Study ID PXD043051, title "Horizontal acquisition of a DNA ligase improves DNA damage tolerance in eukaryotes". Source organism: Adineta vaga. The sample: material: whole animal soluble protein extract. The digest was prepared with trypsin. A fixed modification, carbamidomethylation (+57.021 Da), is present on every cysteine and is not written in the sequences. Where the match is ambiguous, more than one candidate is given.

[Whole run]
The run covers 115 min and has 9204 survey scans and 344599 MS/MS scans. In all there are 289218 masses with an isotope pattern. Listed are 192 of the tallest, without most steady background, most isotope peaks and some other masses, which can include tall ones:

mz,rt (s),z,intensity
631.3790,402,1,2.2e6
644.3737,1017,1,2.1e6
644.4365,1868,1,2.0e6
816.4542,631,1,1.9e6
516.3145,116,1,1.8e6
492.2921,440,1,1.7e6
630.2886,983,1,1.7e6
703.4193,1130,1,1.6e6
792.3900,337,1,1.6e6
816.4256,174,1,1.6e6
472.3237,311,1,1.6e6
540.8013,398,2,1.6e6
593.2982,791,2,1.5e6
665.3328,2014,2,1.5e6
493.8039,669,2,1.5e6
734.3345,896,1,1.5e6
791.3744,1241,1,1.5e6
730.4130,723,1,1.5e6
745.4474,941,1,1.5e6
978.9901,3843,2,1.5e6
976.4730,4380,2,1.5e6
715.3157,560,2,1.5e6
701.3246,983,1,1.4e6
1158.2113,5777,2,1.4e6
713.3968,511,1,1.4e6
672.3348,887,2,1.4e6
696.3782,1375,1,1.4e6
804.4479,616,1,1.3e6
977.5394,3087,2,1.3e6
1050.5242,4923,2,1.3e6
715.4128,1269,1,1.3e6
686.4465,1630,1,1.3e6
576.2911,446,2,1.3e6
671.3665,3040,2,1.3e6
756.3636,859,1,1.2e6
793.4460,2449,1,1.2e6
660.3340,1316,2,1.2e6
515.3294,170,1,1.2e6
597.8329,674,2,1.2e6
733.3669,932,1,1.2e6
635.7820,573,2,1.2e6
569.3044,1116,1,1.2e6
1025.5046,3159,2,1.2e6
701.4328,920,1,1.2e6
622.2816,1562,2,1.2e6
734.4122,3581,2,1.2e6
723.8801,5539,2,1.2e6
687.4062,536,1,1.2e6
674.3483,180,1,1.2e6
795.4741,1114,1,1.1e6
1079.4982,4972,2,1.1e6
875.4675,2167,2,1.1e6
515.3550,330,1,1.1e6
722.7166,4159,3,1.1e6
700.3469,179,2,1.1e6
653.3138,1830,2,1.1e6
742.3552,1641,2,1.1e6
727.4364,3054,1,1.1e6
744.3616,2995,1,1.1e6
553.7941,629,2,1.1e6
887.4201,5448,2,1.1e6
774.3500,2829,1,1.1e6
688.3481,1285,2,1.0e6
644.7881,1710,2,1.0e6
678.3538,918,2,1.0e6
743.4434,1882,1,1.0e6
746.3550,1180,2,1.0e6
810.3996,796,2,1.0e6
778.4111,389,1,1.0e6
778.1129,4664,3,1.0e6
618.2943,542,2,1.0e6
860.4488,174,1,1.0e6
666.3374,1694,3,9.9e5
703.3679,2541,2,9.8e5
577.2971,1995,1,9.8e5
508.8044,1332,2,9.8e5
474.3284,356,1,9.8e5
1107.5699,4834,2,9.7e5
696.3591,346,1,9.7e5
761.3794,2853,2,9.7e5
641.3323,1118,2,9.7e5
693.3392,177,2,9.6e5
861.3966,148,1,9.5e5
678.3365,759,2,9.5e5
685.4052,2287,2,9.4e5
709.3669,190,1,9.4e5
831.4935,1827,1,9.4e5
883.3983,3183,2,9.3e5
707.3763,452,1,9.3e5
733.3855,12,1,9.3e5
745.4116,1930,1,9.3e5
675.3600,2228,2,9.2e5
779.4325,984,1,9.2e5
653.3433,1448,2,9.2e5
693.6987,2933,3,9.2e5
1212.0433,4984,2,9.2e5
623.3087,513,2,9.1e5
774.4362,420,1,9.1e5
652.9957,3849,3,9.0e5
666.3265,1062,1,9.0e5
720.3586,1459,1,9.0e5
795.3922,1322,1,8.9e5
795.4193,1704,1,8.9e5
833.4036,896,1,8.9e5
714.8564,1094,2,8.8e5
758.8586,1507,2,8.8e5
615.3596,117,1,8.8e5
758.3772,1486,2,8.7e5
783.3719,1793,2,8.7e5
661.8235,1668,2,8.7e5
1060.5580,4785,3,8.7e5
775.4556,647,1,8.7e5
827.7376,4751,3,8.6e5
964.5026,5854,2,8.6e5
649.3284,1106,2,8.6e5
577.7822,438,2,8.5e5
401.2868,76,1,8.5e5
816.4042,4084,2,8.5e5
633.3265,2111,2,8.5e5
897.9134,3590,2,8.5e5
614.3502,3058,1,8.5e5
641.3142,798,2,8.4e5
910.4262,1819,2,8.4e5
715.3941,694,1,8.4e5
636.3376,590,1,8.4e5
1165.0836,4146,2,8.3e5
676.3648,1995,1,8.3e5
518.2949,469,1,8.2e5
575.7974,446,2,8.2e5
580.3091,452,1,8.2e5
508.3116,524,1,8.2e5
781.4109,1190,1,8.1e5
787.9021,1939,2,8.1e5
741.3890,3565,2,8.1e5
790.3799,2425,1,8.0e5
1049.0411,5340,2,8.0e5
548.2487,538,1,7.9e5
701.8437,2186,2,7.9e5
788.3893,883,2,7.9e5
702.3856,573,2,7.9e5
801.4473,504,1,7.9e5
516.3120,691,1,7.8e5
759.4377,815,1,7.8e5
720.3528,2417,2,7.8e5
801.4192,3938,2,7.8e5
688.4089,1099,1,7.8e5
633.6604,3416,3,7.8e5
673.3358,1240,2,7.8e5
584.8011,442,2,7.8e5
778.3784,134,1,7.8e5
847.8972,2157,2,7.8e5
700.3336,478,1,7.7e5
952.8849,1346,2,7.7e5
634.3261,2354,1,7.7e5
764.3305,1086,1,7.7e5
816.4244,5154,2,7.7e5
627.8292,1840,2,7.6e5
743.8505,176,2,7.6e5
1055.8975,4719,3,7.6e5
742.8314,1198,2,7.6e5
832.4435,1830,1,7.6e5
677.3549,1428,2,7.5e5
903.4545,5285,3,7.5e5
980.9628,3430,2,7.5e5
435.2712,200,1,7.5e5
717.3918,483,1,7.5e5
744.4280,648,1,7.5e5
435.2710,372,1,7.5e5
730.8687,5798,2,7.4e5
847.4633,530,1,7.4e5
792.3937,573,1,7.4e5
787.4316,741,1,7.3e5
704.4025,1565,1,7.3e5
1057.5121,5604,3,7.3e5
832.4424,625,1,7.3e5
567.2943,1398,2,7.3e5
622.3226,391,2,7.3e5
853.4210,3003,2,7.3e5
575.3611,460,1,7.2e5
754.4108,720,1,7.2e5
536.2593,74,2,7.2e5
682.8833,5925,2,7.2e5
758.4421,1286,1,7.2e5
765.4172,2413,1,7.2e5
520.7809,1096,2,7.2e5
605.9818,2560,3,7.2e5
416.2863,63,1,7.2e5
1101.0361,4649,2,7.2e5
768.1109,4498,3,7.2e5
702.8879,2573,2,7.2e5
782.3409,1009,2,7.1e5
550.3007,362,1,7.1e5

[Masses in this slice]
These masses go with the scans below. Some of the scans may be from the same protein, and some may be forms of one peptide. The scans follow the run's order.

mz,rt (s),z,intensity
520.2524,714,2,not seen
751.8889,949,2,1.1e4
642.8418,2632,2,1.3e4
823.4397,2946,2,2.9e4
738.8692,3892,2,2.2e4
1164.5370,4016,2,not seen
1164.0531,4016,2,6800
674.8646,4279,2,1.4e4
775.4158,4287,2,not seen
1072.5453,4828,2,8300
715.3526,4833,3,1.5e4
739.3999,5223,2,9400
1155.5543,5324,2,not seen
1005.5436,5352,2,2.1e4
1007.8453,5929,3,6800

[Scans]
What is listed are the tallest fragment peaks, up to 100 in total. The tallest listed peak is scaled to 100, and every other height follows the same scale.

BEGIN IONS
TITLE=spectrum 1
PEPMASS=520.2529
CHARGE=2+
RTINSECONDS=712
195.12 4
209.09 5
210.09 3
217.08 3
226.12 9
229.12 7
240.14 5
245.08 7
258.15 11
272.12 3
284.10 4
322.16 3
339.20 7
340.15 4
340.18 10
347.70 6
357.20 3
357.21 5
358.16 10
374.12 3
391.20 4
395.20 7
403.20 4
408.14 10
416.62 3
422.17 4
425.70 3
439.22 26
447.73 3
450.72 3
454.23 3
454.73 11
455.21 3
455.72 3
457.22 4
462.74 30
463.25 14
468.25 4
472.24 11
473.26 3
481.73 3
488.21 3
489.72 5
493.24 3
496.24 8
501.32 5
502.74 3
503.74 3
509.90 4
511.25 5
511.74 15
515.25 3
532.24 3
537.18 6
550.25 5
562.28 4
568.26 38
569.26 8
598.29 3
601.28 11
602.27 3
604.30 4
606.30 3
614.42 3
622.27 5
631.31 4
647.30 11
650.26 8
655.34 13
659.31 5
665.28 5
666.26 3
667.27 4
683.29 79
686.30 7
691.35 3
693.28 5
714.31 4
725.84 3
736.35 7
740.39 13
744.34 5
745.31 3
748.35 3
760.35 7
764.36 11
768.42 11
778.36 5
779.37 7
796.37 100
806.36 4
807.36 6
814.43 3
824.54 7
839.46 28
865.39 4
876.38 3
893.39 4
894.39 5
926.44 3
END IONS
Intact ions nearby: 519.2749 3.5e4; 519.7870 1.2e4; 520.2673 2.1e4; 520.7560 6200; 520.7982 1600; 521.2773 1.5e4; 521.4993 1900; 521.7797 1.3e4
Candidate: DKLDEYEK (99%)
What each peak is:
439.22,y3
568.26,y4
683.29,y5
796.37,y6
462.74,y7^2
357.21,b3
472.24,b4
601.28,b5
764.36,b6
893.39,b7
258.15,y2-H2O
550.25,y4-H2O
665.28,y5-H2O
666.26,y5-NH3
778.36,y6-H2O
226.12,b2-H2O
339.20,b3-H2O
340.18,b3-NH3
454.23,b4-H2O
455.21,b4-NH3
865.39,a7
511.25,precursor-H2O^2
511.74,precursor-NH3^2
217.08,internal DE-CO
229.12,internal LD
245.08,internal DE
340.15,internal LDE-H2O
358.16,internal LDE
408.14,internal DEY
537.18,internal DEYE

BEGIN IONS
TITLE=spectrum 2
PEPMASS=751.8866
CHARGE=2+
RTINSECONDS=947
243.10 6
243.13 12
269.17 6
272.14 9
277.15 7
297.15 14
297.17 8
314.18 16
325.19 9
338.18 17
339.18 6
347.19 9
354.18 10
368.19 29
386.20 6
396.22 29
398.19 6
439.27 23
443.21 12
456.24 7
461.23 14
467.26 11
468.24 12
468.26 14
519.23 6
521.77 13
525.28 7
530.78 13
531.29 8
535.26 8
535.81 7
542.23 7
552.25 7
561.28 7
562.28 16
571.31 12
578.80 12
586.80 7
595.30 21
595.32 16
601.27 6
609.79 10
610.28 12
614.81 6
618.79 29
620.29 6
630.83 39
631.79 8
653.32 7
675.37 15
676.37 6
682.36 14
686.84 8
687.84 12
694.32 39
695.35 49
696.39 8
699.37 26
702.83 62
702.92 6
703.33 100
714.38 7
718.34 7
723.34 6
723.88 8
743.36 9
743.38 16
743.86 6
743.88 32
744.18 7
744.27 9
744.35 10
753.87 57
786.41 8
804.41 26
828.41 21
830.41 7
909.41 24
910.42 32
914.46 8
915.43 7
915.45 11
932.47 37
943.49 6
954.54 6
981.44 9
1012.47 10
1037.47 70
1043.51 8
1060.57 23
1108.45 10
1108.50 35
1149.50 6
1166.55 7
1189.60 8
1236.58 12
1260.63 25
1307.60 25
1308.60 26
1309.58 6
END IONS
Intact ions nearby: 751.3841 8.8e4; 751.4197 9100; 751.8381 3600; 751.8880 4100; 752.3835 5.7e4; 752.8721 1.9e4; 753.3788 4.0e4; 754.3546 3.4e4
Candidate: IEAEKQELTNAEK (50%); or LEAEKQELTNAEK (50%)
What each peak is (best match):
347.19,y3
461.23,y4
562.28,y5
675.37,y6
338.18,y6^2
804.41,y7
932.47,y8
1060.57,y9
530.78,y9^2
1189.60,y10
595.30,y10^2
1260.63,y11
630.83,y11^2
695.35,y12^2
243.13,b2
314.18,b3
443.21,b4
571.31,b5
699.37,b6
828.41,b7
521.77,b9^2
578.80,b10^2
786.41,y7-H2O
914.46,y8-H2O
915.43,y8-NH3
586.80,y10-NH3^2
686.84,y12-NH3^2
743.38,precursor-NH3^2
368.19,internal EKQ-H2O
386.20,internal EKQ

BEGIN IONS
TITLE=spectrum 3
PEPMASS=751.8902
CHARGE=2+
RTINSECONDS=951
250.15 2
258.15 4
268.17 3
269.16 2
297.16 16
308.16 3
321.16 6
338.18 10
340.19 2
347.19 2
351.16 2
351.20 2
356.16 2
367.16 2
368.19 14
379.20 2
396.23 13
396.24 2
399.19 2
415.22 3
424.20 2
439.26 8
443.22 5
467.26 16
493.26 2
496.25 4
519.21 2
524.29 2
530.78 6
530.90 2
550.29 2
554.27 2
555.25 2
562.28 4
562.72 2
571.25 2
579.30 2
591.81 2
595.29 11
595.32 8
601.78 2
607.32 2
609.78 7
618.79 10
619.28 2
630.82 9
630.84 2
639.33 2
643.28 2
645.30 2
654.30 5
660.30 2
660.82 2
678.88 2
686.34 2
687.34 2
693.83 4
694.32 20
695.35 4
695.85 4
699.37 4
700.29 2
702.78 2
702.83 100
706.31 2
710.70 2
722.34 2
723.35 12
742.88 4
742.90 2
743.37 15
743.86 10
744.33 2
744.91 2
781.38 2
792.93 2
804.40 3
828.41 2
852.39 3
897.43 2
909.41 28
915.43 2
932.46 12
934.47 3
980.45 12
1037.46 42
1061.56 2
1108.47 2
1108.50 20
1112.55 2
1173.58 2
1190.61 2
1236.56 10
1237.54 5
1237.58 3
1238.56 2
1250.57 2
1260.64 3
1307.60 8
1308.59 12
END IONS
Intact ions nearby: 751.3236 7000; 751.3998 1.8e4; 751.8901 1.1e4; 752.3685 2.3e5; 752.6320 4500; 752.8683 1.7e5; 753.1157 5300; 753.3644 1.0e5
Candidate: IEAEKQELTNAEK (50%); or LEAEKQELTNAEK (50%)
What each peak is (best match):
347.19,y3
562.28,y5
338.18,y6^2
804.40,y7
932.46,y8
530.78,y9^2
1260.64,y11
630.82,y11^2
695.35,y12^2
443.22,b4
699.37,b6
828.41,b7
258.15,y2-H2O
915.43,y8-NH3
686.34,y12-H2O^2
554.27,b5-NH3
415.22,a4
742.88,precursor-H2O^2
743.37,precursor-NH3^2
695.85,y12^2+i

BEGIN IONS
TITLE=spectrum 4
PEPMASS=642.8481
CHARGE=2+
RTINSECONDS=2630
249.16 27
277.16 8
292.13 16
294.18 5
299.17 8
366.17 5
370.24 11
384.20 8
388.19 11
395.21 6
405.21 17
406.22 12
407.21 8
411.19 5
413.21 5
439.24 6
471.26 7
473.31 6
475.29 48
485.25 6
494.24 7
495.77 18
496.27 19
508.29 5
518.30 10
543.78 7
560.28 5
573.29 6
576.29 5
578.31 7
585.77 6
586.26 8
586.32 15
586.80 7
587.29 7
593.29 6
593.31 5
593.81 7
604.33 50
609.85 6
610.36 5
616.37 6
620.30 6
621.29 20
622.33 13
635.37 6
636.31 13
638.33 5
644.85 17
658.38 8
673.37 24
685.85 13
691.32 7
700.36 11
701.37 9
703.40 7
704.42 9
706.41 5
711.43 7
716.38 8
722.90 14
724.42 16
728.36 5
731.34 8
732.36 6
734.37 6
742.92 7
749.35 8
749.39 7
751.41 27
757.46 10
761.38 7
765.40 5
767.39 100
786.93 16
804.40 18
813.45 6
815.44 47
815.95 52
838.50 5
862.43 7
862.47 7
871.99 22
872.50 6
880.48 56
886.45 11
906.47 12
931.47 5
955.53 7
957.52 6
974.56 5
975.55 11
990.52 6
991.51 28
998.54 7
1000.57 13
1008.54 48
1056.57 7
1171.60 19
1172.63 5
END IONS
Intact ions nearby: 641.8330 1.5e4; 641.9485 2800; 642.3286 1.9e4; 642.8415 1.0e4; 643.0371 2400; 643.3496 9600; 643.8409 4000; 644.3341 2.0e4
Candidate: LYQLYESQIK (95%)
What each peak is:
475.29,y4
604.33,y5
767.39,y6
384.20,y6^2
880.48,y7
1008.54,y8
1171.60,y9
277.16,b2
405.21,b3
518.30,b4
370.24,y3-H2O
586.32,y5-H2O
749.39,y6-H2O
862.47,y7-H2O
990.52,y8-H2O
991.51,y8-NH3
495.77,y8-H2O^2
388.19,b3-NH3
249.16,a2
496.27,y8-H2O^2+i

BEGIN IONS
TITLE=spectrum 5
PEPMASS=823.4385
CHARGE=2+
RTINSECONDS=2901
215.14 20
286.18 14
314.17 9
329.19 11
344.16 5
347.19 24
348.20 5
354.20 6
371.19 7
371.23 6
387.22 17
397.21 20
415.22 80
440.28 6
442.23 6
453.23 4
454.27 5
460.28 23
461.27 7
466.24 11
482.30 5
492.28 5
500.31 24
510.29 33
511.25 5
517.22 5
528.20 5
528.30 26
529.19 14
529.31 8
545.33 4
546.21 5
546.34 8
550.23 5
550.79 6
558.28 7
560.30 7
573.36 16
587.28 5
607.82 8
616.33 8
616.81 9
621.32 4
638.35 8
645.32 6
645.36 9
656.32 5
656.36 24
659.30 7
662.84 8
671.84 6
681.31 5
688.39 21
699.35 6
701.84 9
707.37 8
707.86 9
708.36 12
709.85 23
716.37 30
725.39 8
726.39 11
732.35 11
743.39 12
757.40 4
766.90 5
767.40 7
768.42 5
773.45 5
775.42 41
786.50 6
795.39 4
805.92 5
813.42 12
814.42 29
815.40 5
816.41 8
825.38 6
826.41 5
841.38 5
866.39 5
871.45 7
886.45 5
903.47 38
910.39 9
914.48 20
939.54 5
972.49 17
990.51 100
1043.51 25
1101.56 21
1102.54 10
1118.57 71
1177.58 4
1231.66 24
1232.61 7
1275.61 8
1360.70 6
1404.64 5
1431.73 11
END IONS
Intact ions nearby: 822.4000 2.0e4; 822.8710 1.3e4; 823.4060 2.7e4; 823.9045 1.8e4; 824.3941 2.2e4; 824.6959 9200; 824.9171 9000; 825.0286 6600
Candidate: TIAEIQSQSDLIEAK (99%)
What each peak is:
347.19,y3
460.28,y4
573.36,y5
688.39,y6
775.42,y7
903.47,y8
990.51,y9
1118.57,y10
1231.66,y11
616.33,y11^2
1360.70,y12
1431.73,y13
716.37,y13^2
215.14,b2
286.18,b3
415.22,b4
528.30,b5
656.36,b6
743.39,b7
871.45,b8
329.19,y3-H2O
757.40,y7-H2O
886.45,y8-NH3
972.49,y9-H2O
1101.56,y10-NH3
550.79,y10-H2O^2
607.82,y11-NH3^2
671.84,y12-H2O^2
707.37,y13-H2O^2
707.86,y13-NH3^2
397.21,b4-H2O
510.29,b5-H2O
638.35,b6-H2O
725.39,b7-H2O
387.22,a4
500.31,a5
814.42,precursor-H2O^2
314.17,internal IAE
344.16,internal QSQ
371.19,internal EIQ
708.36,y13-NH3^2+i

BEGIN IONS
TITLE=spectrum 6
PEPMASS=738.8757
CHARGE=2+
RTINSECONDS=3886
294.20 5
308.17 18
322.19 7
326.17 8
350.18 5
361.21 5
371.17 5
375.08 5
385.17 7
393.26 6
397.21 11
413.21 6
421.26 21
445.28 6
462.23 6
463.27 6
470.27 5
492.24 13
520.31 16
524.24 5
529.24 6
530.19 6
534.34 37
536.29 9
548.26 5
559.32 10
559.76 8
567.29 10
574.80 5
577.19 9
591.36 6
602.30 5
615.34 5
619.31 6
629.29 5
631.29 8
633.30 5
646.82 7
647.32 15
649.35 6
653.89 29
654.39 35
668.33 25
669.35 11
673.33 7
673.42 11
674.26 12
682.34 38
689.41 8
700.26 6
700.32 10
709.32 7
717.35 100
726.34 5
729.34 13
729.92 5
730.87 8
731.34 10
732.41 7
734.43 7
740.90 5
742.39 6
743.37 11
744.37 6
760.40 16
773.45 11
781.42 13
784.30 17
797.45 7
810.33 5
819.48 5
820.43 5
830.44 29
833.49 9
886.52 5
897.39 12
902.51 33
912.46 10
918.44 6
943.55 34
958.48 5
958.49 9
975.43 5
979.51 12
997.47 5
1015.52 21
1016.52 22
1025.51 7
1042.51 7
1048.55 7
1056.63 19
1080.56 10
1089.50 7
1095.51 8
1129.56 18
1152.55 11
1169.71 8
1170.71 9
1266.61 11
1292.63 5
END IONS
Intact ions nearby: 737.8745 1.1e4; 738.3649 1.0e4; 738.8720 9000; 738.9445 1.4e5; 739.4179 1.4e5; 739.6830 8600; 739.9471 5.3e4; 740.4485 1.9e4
Candidate: ALYNGQLPQMWR (99%)
What each peak is:
492.24,y3
717.35,y5
830.44,y6
958.49,y7
1015.52,y8
1129.56,y9
1292.63,y10
646.82,y10^2
462.23,b4
647.32,b6
760.40,b7
700.32,y5-NH3
742.39,b7-H2O
743.37,b7-NH3
732.41,a7
413.21,internal NGQL
1016.52,y8+i
Probably co-isolated: VAHLLGIEAAELIK (2+), giving b3 308.17, b4 421.26, b5 534.34, b6 591.36, y7 773.45, b8 833.49, y8 886.52, y9 943.55, y10 1056.63, y11 1169.71

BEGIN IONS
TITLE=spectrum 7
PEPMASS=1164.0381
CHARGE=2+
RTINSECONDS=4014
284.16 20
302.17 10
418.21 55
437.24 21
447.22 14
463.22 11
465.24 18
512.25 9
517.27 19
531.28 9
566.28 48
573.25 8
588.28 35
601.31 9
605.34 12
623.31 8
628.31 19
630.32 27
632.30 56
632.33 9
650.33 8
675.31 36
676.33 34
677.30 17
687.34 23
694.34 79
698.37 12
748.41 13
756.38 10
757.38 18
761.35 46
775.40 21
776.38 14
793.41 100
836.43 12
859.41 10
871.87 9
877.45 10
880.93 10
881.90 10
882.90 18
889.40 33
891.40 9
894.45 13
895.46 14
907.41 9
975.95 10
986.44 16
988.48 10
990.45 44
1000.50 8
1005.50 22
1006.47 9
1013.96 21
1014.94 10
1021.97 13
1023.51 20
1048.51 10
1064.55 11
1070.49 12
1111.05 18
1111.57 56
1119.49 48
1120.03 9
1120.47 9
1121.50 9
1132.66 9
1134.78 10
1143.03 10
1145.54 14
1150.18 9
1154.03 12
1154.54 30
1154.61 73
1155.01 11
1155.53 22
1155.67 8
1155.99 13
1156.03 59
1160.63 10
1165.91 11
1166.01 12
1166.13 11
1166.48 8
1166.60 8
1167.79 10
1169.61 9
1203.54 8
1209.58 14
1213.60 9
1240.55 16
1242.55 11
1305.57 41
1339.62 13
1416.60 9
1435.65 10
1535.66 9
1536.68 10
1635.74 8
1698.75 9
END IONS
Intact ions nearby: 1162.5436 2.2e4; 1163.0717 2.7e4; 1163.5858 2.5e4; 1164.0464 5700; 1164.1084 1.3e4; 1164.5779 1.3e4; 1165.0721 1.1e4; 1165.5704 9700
Candidate: STLYTQVTQWETQEDVNER (99%)
What each peak is:
418.21,y3
517.27,y4
632.30,y5
761.35,y6
889.40,y7
990.45,y8
1119.49,y9
1305.57,y10
302.17,b3
465.24,b4
566.28,b5
694.34,b6
793.41,b7
894.45,b8
1416.60,y11-NH3
284.16,b3-H2O
447.22,b4-H2O
676.33,b6-H2O
677.30,b6-NH3
775.40,b7-H2O
776.38,b7-NH3
1005.50,b9-NH3
437.24,a4
1155.53,precursor-NH3^2
895.46,b8+i
1156.03,precursor-NH3^2+i

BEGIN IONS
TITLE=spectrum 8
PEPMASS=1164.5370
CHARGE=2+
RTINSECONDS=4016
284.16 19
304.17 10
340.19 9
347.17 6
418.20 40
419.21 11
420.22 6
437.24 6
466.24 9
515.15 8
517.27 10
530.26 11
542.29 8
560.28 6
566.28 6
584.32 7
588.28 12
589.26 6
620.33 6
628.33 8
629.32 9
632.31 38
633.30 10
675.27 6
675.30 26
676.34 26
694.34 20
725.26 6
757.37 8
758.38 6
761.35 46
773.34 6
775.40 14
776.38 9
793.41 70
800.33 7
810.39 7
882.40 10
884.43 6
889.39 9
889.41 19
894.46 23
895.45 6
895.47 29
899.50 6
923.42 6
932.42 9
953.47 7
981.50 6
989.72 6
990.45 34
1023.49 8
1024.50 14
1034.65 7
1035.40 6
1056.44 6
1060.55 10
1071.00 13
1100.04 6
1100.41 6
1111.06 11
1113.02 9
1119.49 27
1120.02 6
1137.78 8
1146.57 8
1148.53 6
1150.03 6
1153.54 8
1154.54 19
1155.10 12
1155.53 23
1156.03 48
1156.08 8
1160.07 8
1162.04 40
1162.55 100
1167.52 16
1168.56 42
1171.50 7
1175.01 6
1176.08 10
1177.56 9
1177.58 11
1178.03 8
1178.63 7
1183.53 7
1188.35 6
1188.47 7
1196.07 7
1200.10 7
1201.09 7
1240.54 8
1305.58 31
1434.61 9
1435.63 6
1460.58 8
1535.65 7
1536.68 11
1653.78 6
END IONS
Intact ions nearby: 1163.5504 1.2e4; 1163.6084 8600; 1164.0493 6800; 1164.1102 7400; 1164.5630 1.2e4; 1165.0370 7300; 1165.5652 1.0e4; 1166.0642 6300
Compared with scan 7, the neutral mass is about 1.00 Da heavier. Recurring here: scan 7's y3, y4, y5, y6, y7, y8, y9 and y10.
Candidate: STLYTQVTQ[+0.9840]WETQEDVNER (99%)
What each peak is:
418.20,y3
517.27,y4
632.31,y5
761.35,y6
889.41,y7
990.45,y8
1119.49,y9
1305.58,y10
1434.61,y11
1535.65,y12
932.42,y15^2
566.28,b5
694.34,b6
793.41,b7
894.46,b8
1023.49,b9
923.42,y15-H2O^2
284.16,b3-H2O
676.34,b6-H2O
775.40,b7-H2O
776.38,b7-NH3
1155.53,precursor-H2O^2
1156.03,precursor-NH3^2

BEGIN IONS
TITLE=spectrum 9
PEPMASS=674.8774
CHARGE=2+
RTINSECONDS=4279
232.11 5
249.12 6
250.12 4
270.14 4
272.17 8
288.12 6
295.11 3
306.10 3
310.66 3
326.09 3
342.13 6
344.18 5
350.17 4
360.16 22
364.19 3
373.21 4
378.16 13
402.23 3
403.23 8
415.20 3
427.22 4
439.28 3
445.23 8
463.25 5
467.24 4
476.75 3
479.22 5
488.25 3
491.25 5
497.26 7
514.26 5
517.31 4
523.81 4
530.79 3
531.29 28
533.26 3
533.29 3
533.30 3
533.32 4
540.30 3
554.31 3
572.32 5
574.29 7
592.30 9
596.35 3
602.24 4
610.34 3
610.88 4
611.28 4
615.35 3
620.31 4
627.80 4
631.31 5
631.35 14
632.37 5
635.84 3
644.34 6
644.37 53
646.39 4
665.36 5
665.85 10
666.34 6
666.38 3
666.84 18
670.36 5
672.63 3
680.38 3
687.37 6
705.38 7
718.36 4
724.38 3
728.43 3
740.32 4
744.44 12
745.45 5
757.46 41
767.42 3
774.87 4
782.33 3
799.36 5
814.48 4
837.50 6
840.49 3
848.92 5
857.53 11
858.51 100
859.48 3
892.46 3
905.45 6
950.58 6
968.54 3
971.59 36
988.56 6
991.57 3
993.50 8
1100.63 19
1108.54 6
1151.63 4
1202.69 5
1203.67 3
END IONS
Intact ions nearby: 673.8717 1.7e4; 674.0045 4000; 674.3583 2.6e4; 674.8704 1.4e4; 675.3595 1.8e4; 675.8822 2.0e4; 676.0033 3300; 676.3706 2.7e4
Candidate: FTEITLIQLDR (99%)
What each peak is:
403.23,y3
531.29,y4
644.37,y5
757.46,y6
858.51,y7
971.59,y8
1100.63,y9
249.12,b2
378.16,b3
491.25,b4
592.30,b5
705.38,b6
514.26,y4-NH3
840.49,y7-H2O
360.16,b3-H2O
574.29,b5-H2O
687.37,b6-H2O
350.17,a3
463.25,a4
666.38,precursor-NH3^2
344.18,internal TEI

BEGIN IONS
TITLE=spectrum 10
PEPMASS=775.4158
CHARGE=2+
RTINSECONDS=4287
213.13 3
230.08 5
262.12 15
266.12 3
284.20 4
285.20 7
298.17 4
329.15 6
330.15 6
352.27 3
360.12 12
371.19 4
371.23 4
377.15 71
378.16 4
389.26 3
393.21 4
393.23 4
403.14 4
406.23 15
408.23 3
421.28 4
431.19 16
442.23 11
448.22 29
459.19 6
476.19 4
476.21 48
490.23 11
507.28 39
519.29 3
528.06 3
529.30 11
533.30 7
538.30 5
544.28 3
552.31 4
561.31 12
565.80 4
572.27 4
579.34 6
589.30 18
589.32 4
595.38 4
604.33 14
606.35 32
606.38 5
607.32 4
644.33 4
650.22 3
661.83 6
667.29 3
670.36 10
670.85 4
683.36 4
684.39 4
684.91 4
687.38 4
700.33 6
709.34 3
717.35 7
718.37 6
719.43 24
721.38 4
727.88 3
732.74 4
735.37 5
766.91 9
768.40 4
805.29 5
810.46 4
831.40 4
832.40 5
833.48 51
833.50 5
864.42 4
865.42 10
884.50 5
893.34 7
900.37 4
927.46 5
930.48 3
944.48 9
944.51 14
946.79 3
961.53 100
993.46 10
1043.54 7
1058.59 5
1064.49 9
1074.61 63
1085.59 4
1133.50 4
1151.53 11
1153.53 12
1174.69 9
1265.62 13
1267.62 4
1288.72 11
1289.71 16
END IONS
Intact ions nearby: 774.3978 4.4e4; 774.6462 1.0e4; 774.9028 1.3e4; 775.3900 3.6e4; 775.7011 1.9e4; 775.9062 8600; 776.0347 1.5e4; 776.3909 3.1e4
Candidate: FNDVIQNIVTSATK (98%)
What each peak is:
406.23,y4
507.28,y5
606.35,y6
719.43,y7
833.48,y8
961.53,y9
1074.61,y10
1288.72,y12
262.12,b2
377.15,b3
476.21,b4
589.30,b5
717.35,b6
831.40,b7
944.48,b8
1043.54,b9
589.32,y6-NH3
944.51,y9-NH3
529.30,y10-NH3^2
360.12,b3-NH3
459.19,b4-NH3
572.27,b5-NH3
700.33,b6-NH3
927.46,b8-NH3
448.22,a4
561.31,a5
766.91,precursor-NH3^2
230.08,internal ND
329.15,internal NDV
442.23,internal NDVI
1289.71,y12+i

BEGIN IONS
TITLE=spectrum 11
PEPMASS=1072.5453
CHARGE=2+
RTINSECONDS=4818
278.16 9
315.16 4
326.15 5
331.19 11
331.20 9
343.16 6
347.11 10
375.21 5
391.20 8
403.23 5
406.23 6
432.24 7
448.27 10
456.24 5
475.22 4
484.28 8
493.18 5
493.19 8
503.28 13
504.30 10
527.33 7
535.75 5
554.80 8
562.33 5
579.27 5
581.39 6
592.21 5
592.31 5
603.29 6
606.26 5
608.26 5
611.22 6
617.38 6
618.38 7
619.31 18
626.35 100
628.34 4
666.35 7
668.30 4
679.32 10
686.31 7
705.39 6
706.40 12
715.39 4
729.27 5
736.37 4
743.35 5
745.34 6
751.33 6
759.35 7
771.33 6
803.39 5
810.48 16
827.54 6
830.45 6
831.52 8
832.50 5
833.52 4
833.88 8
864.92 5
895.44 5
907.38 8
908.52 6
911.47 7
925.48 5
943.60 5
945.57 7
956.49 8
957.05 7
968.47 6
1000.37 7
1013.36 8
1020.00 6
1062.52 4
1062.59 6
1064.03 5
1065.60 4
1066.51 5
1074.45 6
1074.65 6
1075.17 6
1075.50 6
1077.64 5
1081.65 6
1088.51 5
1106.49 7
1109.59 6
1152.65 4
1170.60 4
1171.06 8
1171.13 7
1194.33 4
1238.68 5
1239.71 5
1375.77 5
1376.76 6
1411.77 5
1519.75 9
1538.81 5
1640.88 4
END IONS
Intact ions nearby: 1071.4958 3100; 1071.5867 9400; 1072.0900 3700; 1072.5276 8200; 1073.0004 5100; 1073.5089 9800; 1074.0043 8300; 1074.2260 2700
Candidate: MTMELYHSILDALPPTPSK (99%)
What each peak is:
331.20,y3
432.24,y4
626.35,y6
810.48,y8
925.48,y9
1238.68,y12
1375.77,y13
1538.81,y14
956.49,y17^2
493.18,b4
606.26,b5
1106.49,b9
1088.51,b9-H2O
1064.03,precursor-NH3^2
475.22,internal TMEL

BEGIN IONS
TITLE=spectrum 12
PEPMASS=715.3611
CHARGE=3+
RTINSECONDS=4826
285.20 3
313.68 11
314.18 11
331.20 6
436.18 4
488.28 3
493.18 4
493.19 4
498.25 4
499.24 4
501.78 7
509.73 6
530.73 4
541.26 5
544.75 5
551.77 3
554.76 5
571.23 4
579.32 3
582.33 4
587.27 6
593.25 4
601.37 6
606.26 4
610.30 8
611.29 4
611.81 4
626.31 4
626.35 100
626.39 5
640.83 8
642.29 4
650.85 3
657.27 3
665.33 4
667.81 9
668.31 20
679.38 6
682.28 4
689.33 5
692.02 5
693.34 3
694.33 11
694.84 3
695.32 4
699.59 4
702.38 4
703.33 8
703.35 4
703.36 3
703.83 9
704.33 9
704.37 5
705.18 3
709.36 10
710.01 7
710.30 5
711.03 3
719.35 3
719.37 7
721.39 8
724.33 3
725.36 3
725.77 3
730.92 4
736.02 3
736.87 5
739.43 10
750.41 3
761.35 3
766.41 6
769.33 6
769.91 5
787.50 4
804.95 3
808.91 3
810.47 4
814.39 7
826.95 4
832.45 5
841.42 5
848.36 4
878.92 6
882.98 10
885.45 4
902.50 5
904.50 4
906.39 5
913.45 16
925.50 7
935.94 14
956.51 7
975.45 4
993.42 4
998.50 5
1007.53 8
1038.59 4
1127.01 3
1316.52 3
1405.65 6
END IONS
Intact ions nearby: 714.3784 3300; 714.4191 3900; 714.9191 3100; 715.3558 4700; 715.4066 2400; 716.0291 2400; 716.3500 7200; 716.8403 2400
The same neutral mass as scan 11, in a different charge state and at about the same time. The peaks in common include scan 11's b4, b5, y3, y6, y8, y9 and y17^2.
Candidate: MTMELYHSILDALPPTPSK (99%)
What each peak is:
331.20,y3
626.35,y6
313.68,y6^2
739.43,y7
810.47,y8
925.50,y9
1038.59,y10
769.91,y14^2
956.51,y17^2
493.18,b4
606.26,b5
769.33,b6
906.39,b7
993.42,b8
610.30,b10^2
667.81,b11^2
1405.65,b12
703.33,b12^2
679.38,y13-H2O^2
998.50,y18-NH3^2
544.75,b9-H2O^2
694.33,b12-H2O^2
709.36,precursor-H2O^3
703.83,b12^2+i
704.33,b12^2+2i

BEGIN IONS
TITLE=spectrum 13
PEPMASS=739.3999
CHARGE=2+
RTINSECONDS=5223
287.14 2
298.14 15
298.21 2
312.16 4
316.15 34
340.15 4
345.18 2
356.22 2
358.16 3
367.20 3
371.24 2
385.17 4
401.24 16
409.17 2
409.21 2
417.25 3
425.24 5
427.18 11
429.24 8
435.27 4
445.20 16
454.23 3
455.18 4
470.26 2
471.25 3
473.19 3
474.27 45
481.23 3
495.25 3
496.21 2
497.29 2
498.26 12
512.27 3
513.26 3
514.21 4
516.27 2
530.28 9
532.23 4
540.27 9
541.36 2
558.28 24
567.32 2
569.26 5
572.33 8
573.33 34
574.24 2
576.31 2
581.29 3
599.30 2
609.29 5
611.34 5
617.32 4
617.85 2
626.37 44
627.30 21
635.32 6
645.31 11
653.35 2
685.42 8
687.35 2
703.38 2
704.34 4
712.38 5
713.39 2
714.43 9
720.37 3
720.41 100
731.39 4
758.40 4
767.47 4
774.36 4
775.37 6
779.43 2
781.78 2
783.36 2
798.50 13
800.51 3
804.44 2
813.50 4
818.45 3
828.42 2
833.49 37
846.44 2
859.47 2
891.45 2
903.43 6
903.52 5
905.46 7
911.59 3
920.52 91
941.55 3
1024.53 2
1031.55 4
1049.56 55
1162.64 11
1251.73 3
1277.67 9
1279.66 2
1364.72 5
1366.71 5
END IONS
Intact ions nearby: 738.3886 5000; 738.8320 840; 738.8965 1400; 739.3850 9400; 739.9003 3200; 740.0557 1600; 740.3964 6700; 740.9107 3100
Candidate: LSDLESIFVGLER (99%)
What each peak is:
417.25,y3
474.27,y4
573.33,y5
720.41,y6
833.49,y7
920.52,y8
1049.56,y9
1162.64,y10
1277.67,y11
1364.72,y12
316.15,b3
429.24,b4
558.28,b5
645.31,b6
758.40,b7
905.46,b8
287.14,y2-NH3
703.38,y6-NH3
1031.55,y9-H2O
298.14,b3-H2O
540.27,b5-H2O
627.30,b6-H2O
401.24,a4
530.28,a5
340.15,internal DLE-H2O
358.16,internal DLE
445.20,internal SDLE

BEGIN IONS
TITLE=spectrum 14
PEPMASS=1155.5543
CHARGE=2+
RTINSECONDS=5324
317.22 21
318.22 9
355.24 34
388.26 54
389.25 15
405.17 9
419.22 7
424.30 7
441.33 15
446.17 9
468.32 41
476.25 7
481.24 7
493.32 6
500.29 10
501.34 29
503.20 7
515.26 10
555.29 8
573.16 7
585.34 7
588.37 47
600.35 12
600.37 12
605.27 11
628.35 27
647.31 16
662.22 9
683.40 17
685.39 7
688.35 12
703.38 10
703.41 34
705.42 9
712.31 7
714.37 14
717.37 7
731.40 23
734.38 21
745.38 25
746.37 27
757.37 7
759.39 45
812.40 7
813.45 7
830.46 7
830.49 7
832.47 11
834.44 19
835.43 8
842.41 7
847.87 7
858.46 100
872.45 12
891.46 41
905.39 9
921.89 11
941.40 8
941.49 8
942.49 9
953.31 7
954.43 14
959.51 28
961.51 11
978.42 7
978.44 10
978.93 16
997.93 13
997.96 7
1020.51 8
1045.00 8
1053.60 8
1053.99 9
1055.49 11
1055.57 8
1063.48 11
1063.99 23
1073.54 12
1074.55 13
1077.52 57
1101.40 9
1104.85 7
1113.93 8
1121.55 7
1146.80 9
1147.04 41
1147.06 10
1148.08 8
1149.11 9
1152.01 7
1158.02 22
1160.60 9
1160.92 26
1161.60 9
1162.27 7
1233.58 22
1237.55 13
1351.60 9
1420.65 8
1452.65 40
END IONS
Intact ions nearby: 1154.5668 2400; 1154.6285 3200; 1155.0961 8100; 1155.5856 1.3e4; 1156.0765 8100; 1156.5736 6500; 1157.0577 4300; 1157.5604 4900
Candidate: ALGILCMVTNCGEGMDSLAIGK (99%)
What each peak is:
317.22,y3
388.26,y4
501.34,y5
588.37,y6
703.41,y7
834.44,y8
891.46,y9
1020.51,y10
1077.52,y11
1237.55,y12
1351.60,y13
1452.65,y14
921.89,y17^2
978.44,y18^2
1063.48,y20^2
355.24,b4
468.32,b5
628.35,b6
759.39,b7
858.46,b8
959.51,b9
1073.54,b10
1233.58,b11
685.39,y7-H2O
941.49,b9-H2O
600.35,a6
731.40,a7
830.46,a8
1147.04,precursor-NH3^2
1063.99,y20^2+i
1074.55,b10+i

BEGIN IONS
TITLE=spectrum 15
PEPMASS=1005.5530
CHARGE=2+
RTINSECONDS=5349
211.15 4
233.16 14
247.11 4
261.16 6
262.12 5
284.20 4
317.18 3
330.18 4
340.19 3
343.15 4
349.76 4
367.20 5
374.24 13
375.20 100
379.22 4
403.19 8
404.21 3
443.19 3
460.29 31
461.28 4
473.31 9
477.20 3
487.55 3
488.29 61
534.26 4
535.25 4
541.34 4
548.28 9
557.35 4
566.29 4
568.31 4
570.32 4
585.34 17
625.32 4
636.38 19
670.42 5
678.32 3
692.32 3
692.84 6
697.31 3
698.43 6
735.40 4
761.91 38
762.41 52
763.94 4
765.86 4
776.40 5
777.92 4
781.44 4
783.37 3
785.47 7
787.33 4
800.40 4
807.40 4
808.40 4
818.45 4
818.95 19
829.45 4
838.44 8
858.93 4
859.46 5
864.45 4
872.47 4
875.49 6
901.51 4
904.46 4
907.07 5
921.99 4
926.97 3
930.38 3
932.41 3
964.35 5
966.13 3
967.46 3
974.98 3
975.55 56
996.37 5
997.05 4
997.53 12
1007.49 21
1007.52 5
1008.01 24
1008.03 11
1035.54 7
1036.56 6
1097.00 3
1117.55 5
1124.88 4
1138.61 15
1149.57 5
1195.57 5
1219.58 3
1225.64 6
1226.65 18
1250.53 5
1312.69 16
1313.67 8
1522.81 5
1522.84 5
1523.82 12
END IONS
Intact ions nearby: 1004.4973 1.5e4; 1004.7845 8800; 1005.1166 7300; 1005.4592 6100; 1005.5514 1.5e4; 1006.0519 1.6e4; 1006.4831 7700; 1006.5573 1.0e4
Candidate: LFNLPISSYPELYVVQK (99%)
What each peak is:
374.24,y3
473.31,y4
636.38,y5
975.55,y8
1138.61,y9
1225.64,y10
1312.69,y11
1522.81,y13
761.91,y13^2
818.45,y14^2
875.49,y15^2
261.16,b2
375.20,b3
488.29,b4
585.34,b5
698.43,b6
785.47,b7
872.47,b8
1035.54,b9
568.31,b5-NH3
233.16,a2
460.29,a4
557.35,a5
997.05,precursor-NH3^2
211.15,internal LP
262.12,internal FN
340.19,internal PEL
477.20,internal SYPE
762.41,y13^2+i

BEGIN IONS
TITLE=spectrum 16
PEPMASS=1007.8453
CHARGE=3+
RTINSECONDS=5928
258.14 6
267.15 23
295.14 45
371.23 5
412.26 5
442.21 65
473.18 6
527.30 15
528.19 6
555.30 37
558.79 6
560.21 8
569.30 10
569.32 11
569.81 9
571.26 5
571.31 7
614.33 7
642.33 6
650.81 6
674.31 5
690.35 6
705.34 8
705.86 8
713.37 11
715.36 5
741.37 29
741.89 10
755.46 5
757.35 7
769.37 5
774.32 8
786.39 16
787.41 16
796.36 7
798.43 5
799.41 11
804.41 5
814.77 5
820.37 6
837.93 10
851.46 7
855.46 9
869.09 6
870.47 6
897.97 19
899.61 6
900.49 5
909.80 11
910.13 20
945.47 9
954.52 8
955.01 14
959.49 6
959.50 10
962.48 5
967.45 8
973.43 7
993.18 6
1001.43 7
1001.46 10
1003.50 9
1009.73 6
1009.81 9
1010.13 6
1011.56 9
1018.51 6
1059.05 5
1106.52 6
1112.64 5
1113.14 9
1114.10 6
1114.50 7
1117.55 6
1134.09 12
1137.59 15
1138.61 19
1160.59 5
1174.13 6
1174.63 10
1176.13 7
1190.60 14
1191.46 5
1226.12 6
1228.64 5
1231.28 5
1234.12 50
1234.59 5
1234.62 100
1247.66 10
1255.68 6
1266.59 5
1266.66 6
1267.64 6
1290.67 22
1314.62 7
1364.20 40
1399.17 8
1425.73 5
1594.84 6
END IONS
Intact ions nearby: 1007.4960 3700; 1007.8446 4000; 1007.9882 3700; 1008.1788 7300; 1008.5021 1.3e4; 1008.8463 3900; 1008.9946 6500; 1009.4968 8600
Candidate: FFFISDDELLSILGSAEPAAIQEHMIK (99%)
What each peak is:
1137.59,y10
569.30,y10^2
1266.66,y11
741.37,y14^2
1594.84,y15
897.97,y17^2
954.52,y18^2
1190.60,y22^2
1234.12,y23^2
1290.67,y24^2
1364.20,y25^2
909.80,y25^3
295.14,b2
442.21,b3
555.30,b4
642.33,b5
757.35,b6
1001.43,b8
1114.50,b9
1314.62,b11
267.15,a2
527.30,a4
973.43,a8
258.14,internal LGS
371.23,internal SILG
910.13,y25^3+i
955.01,y18^2+i
1234.62,y23^2+i

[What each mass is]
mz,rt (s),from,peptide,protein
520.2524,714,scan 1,DKLDEYEK,AAA+ ATPase domain-containing protein (A0A814SV53)
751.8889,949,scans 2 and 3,IEAEKQELTNAEK (I or L uncertain),AAA+ ATPase domain-containing protein (A0A814SV53)
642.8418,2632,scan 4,LYQLYESQIK,AAA+ ATPase domain-containing protein (A0A814SV53)
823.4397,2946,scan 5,TIAEIQSQSDLIEAK,AAA+ ATPase domain-containing protein (A0A814SV53)
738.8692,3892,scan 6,ALYNGQLPQMWR,a variant or close relative of AAA+ ATPase domain-containing protein (A0A814SV53)
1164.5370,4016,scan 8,STLYTQVTQ[+0.9840]WETQEDVNER,a variant or close relative of AAA+ ATPase domain-containing protein (A0A814SV53)
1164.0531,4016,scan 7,STLYTQVTQWETQEDVNER,a variant or close relative of AAA+ ATPase domain-containing protein (A0A814SV53)
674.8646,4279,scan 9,FTEITLIQLDR,AAA+ ATPase domain-containing protein (A0A814SV53)
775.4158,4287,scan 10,FNDVIQNIVTSATK,AAA+ ATPase domain-containing protein (A0A814SV53)
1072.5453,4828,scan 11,MTMELYHSILDALPPTPSK,a variant or close relative of AAA+ ATPase domain-containing protein (A0A814SV53)
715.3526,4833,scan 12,MTMELYHSILDALPPTPSK,a variant or close relative of AAA+ ATPase domain-containing protein (A0A814SV53)
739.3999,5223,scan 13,LSDLESIFVGLER,a variant or close relative of AAA+ ATPase domain-containing protein (A0A814SV53)
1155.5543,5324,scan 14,ALGILCMVTNCGEGMDSLAIGK,a variant or close relative of AAA+ ATPase domain-containing protein (A0A814SV53)
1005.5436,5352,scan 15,LFNLPISSYPELYVVQK,AAA+ ATPase domain-containing protein (A0A814SV53)
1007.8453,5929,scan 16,FFFISDDELLSILGSAEPAAIQEHMIK,a variant or close relative of AAA+ ATPase domain-containing protein (A0A814SV53)

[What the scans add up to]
- Scans 1, 2, 3, 4, 5, 6, 7, 8, 9, 10, 11, 12, 13, 14, 15 and 16: 13 peptides of AAA+ ATPase domain-containing protein (EDS130_LOCUS22732, A0A814SV53, Adineta ricciae) or of its close relatives.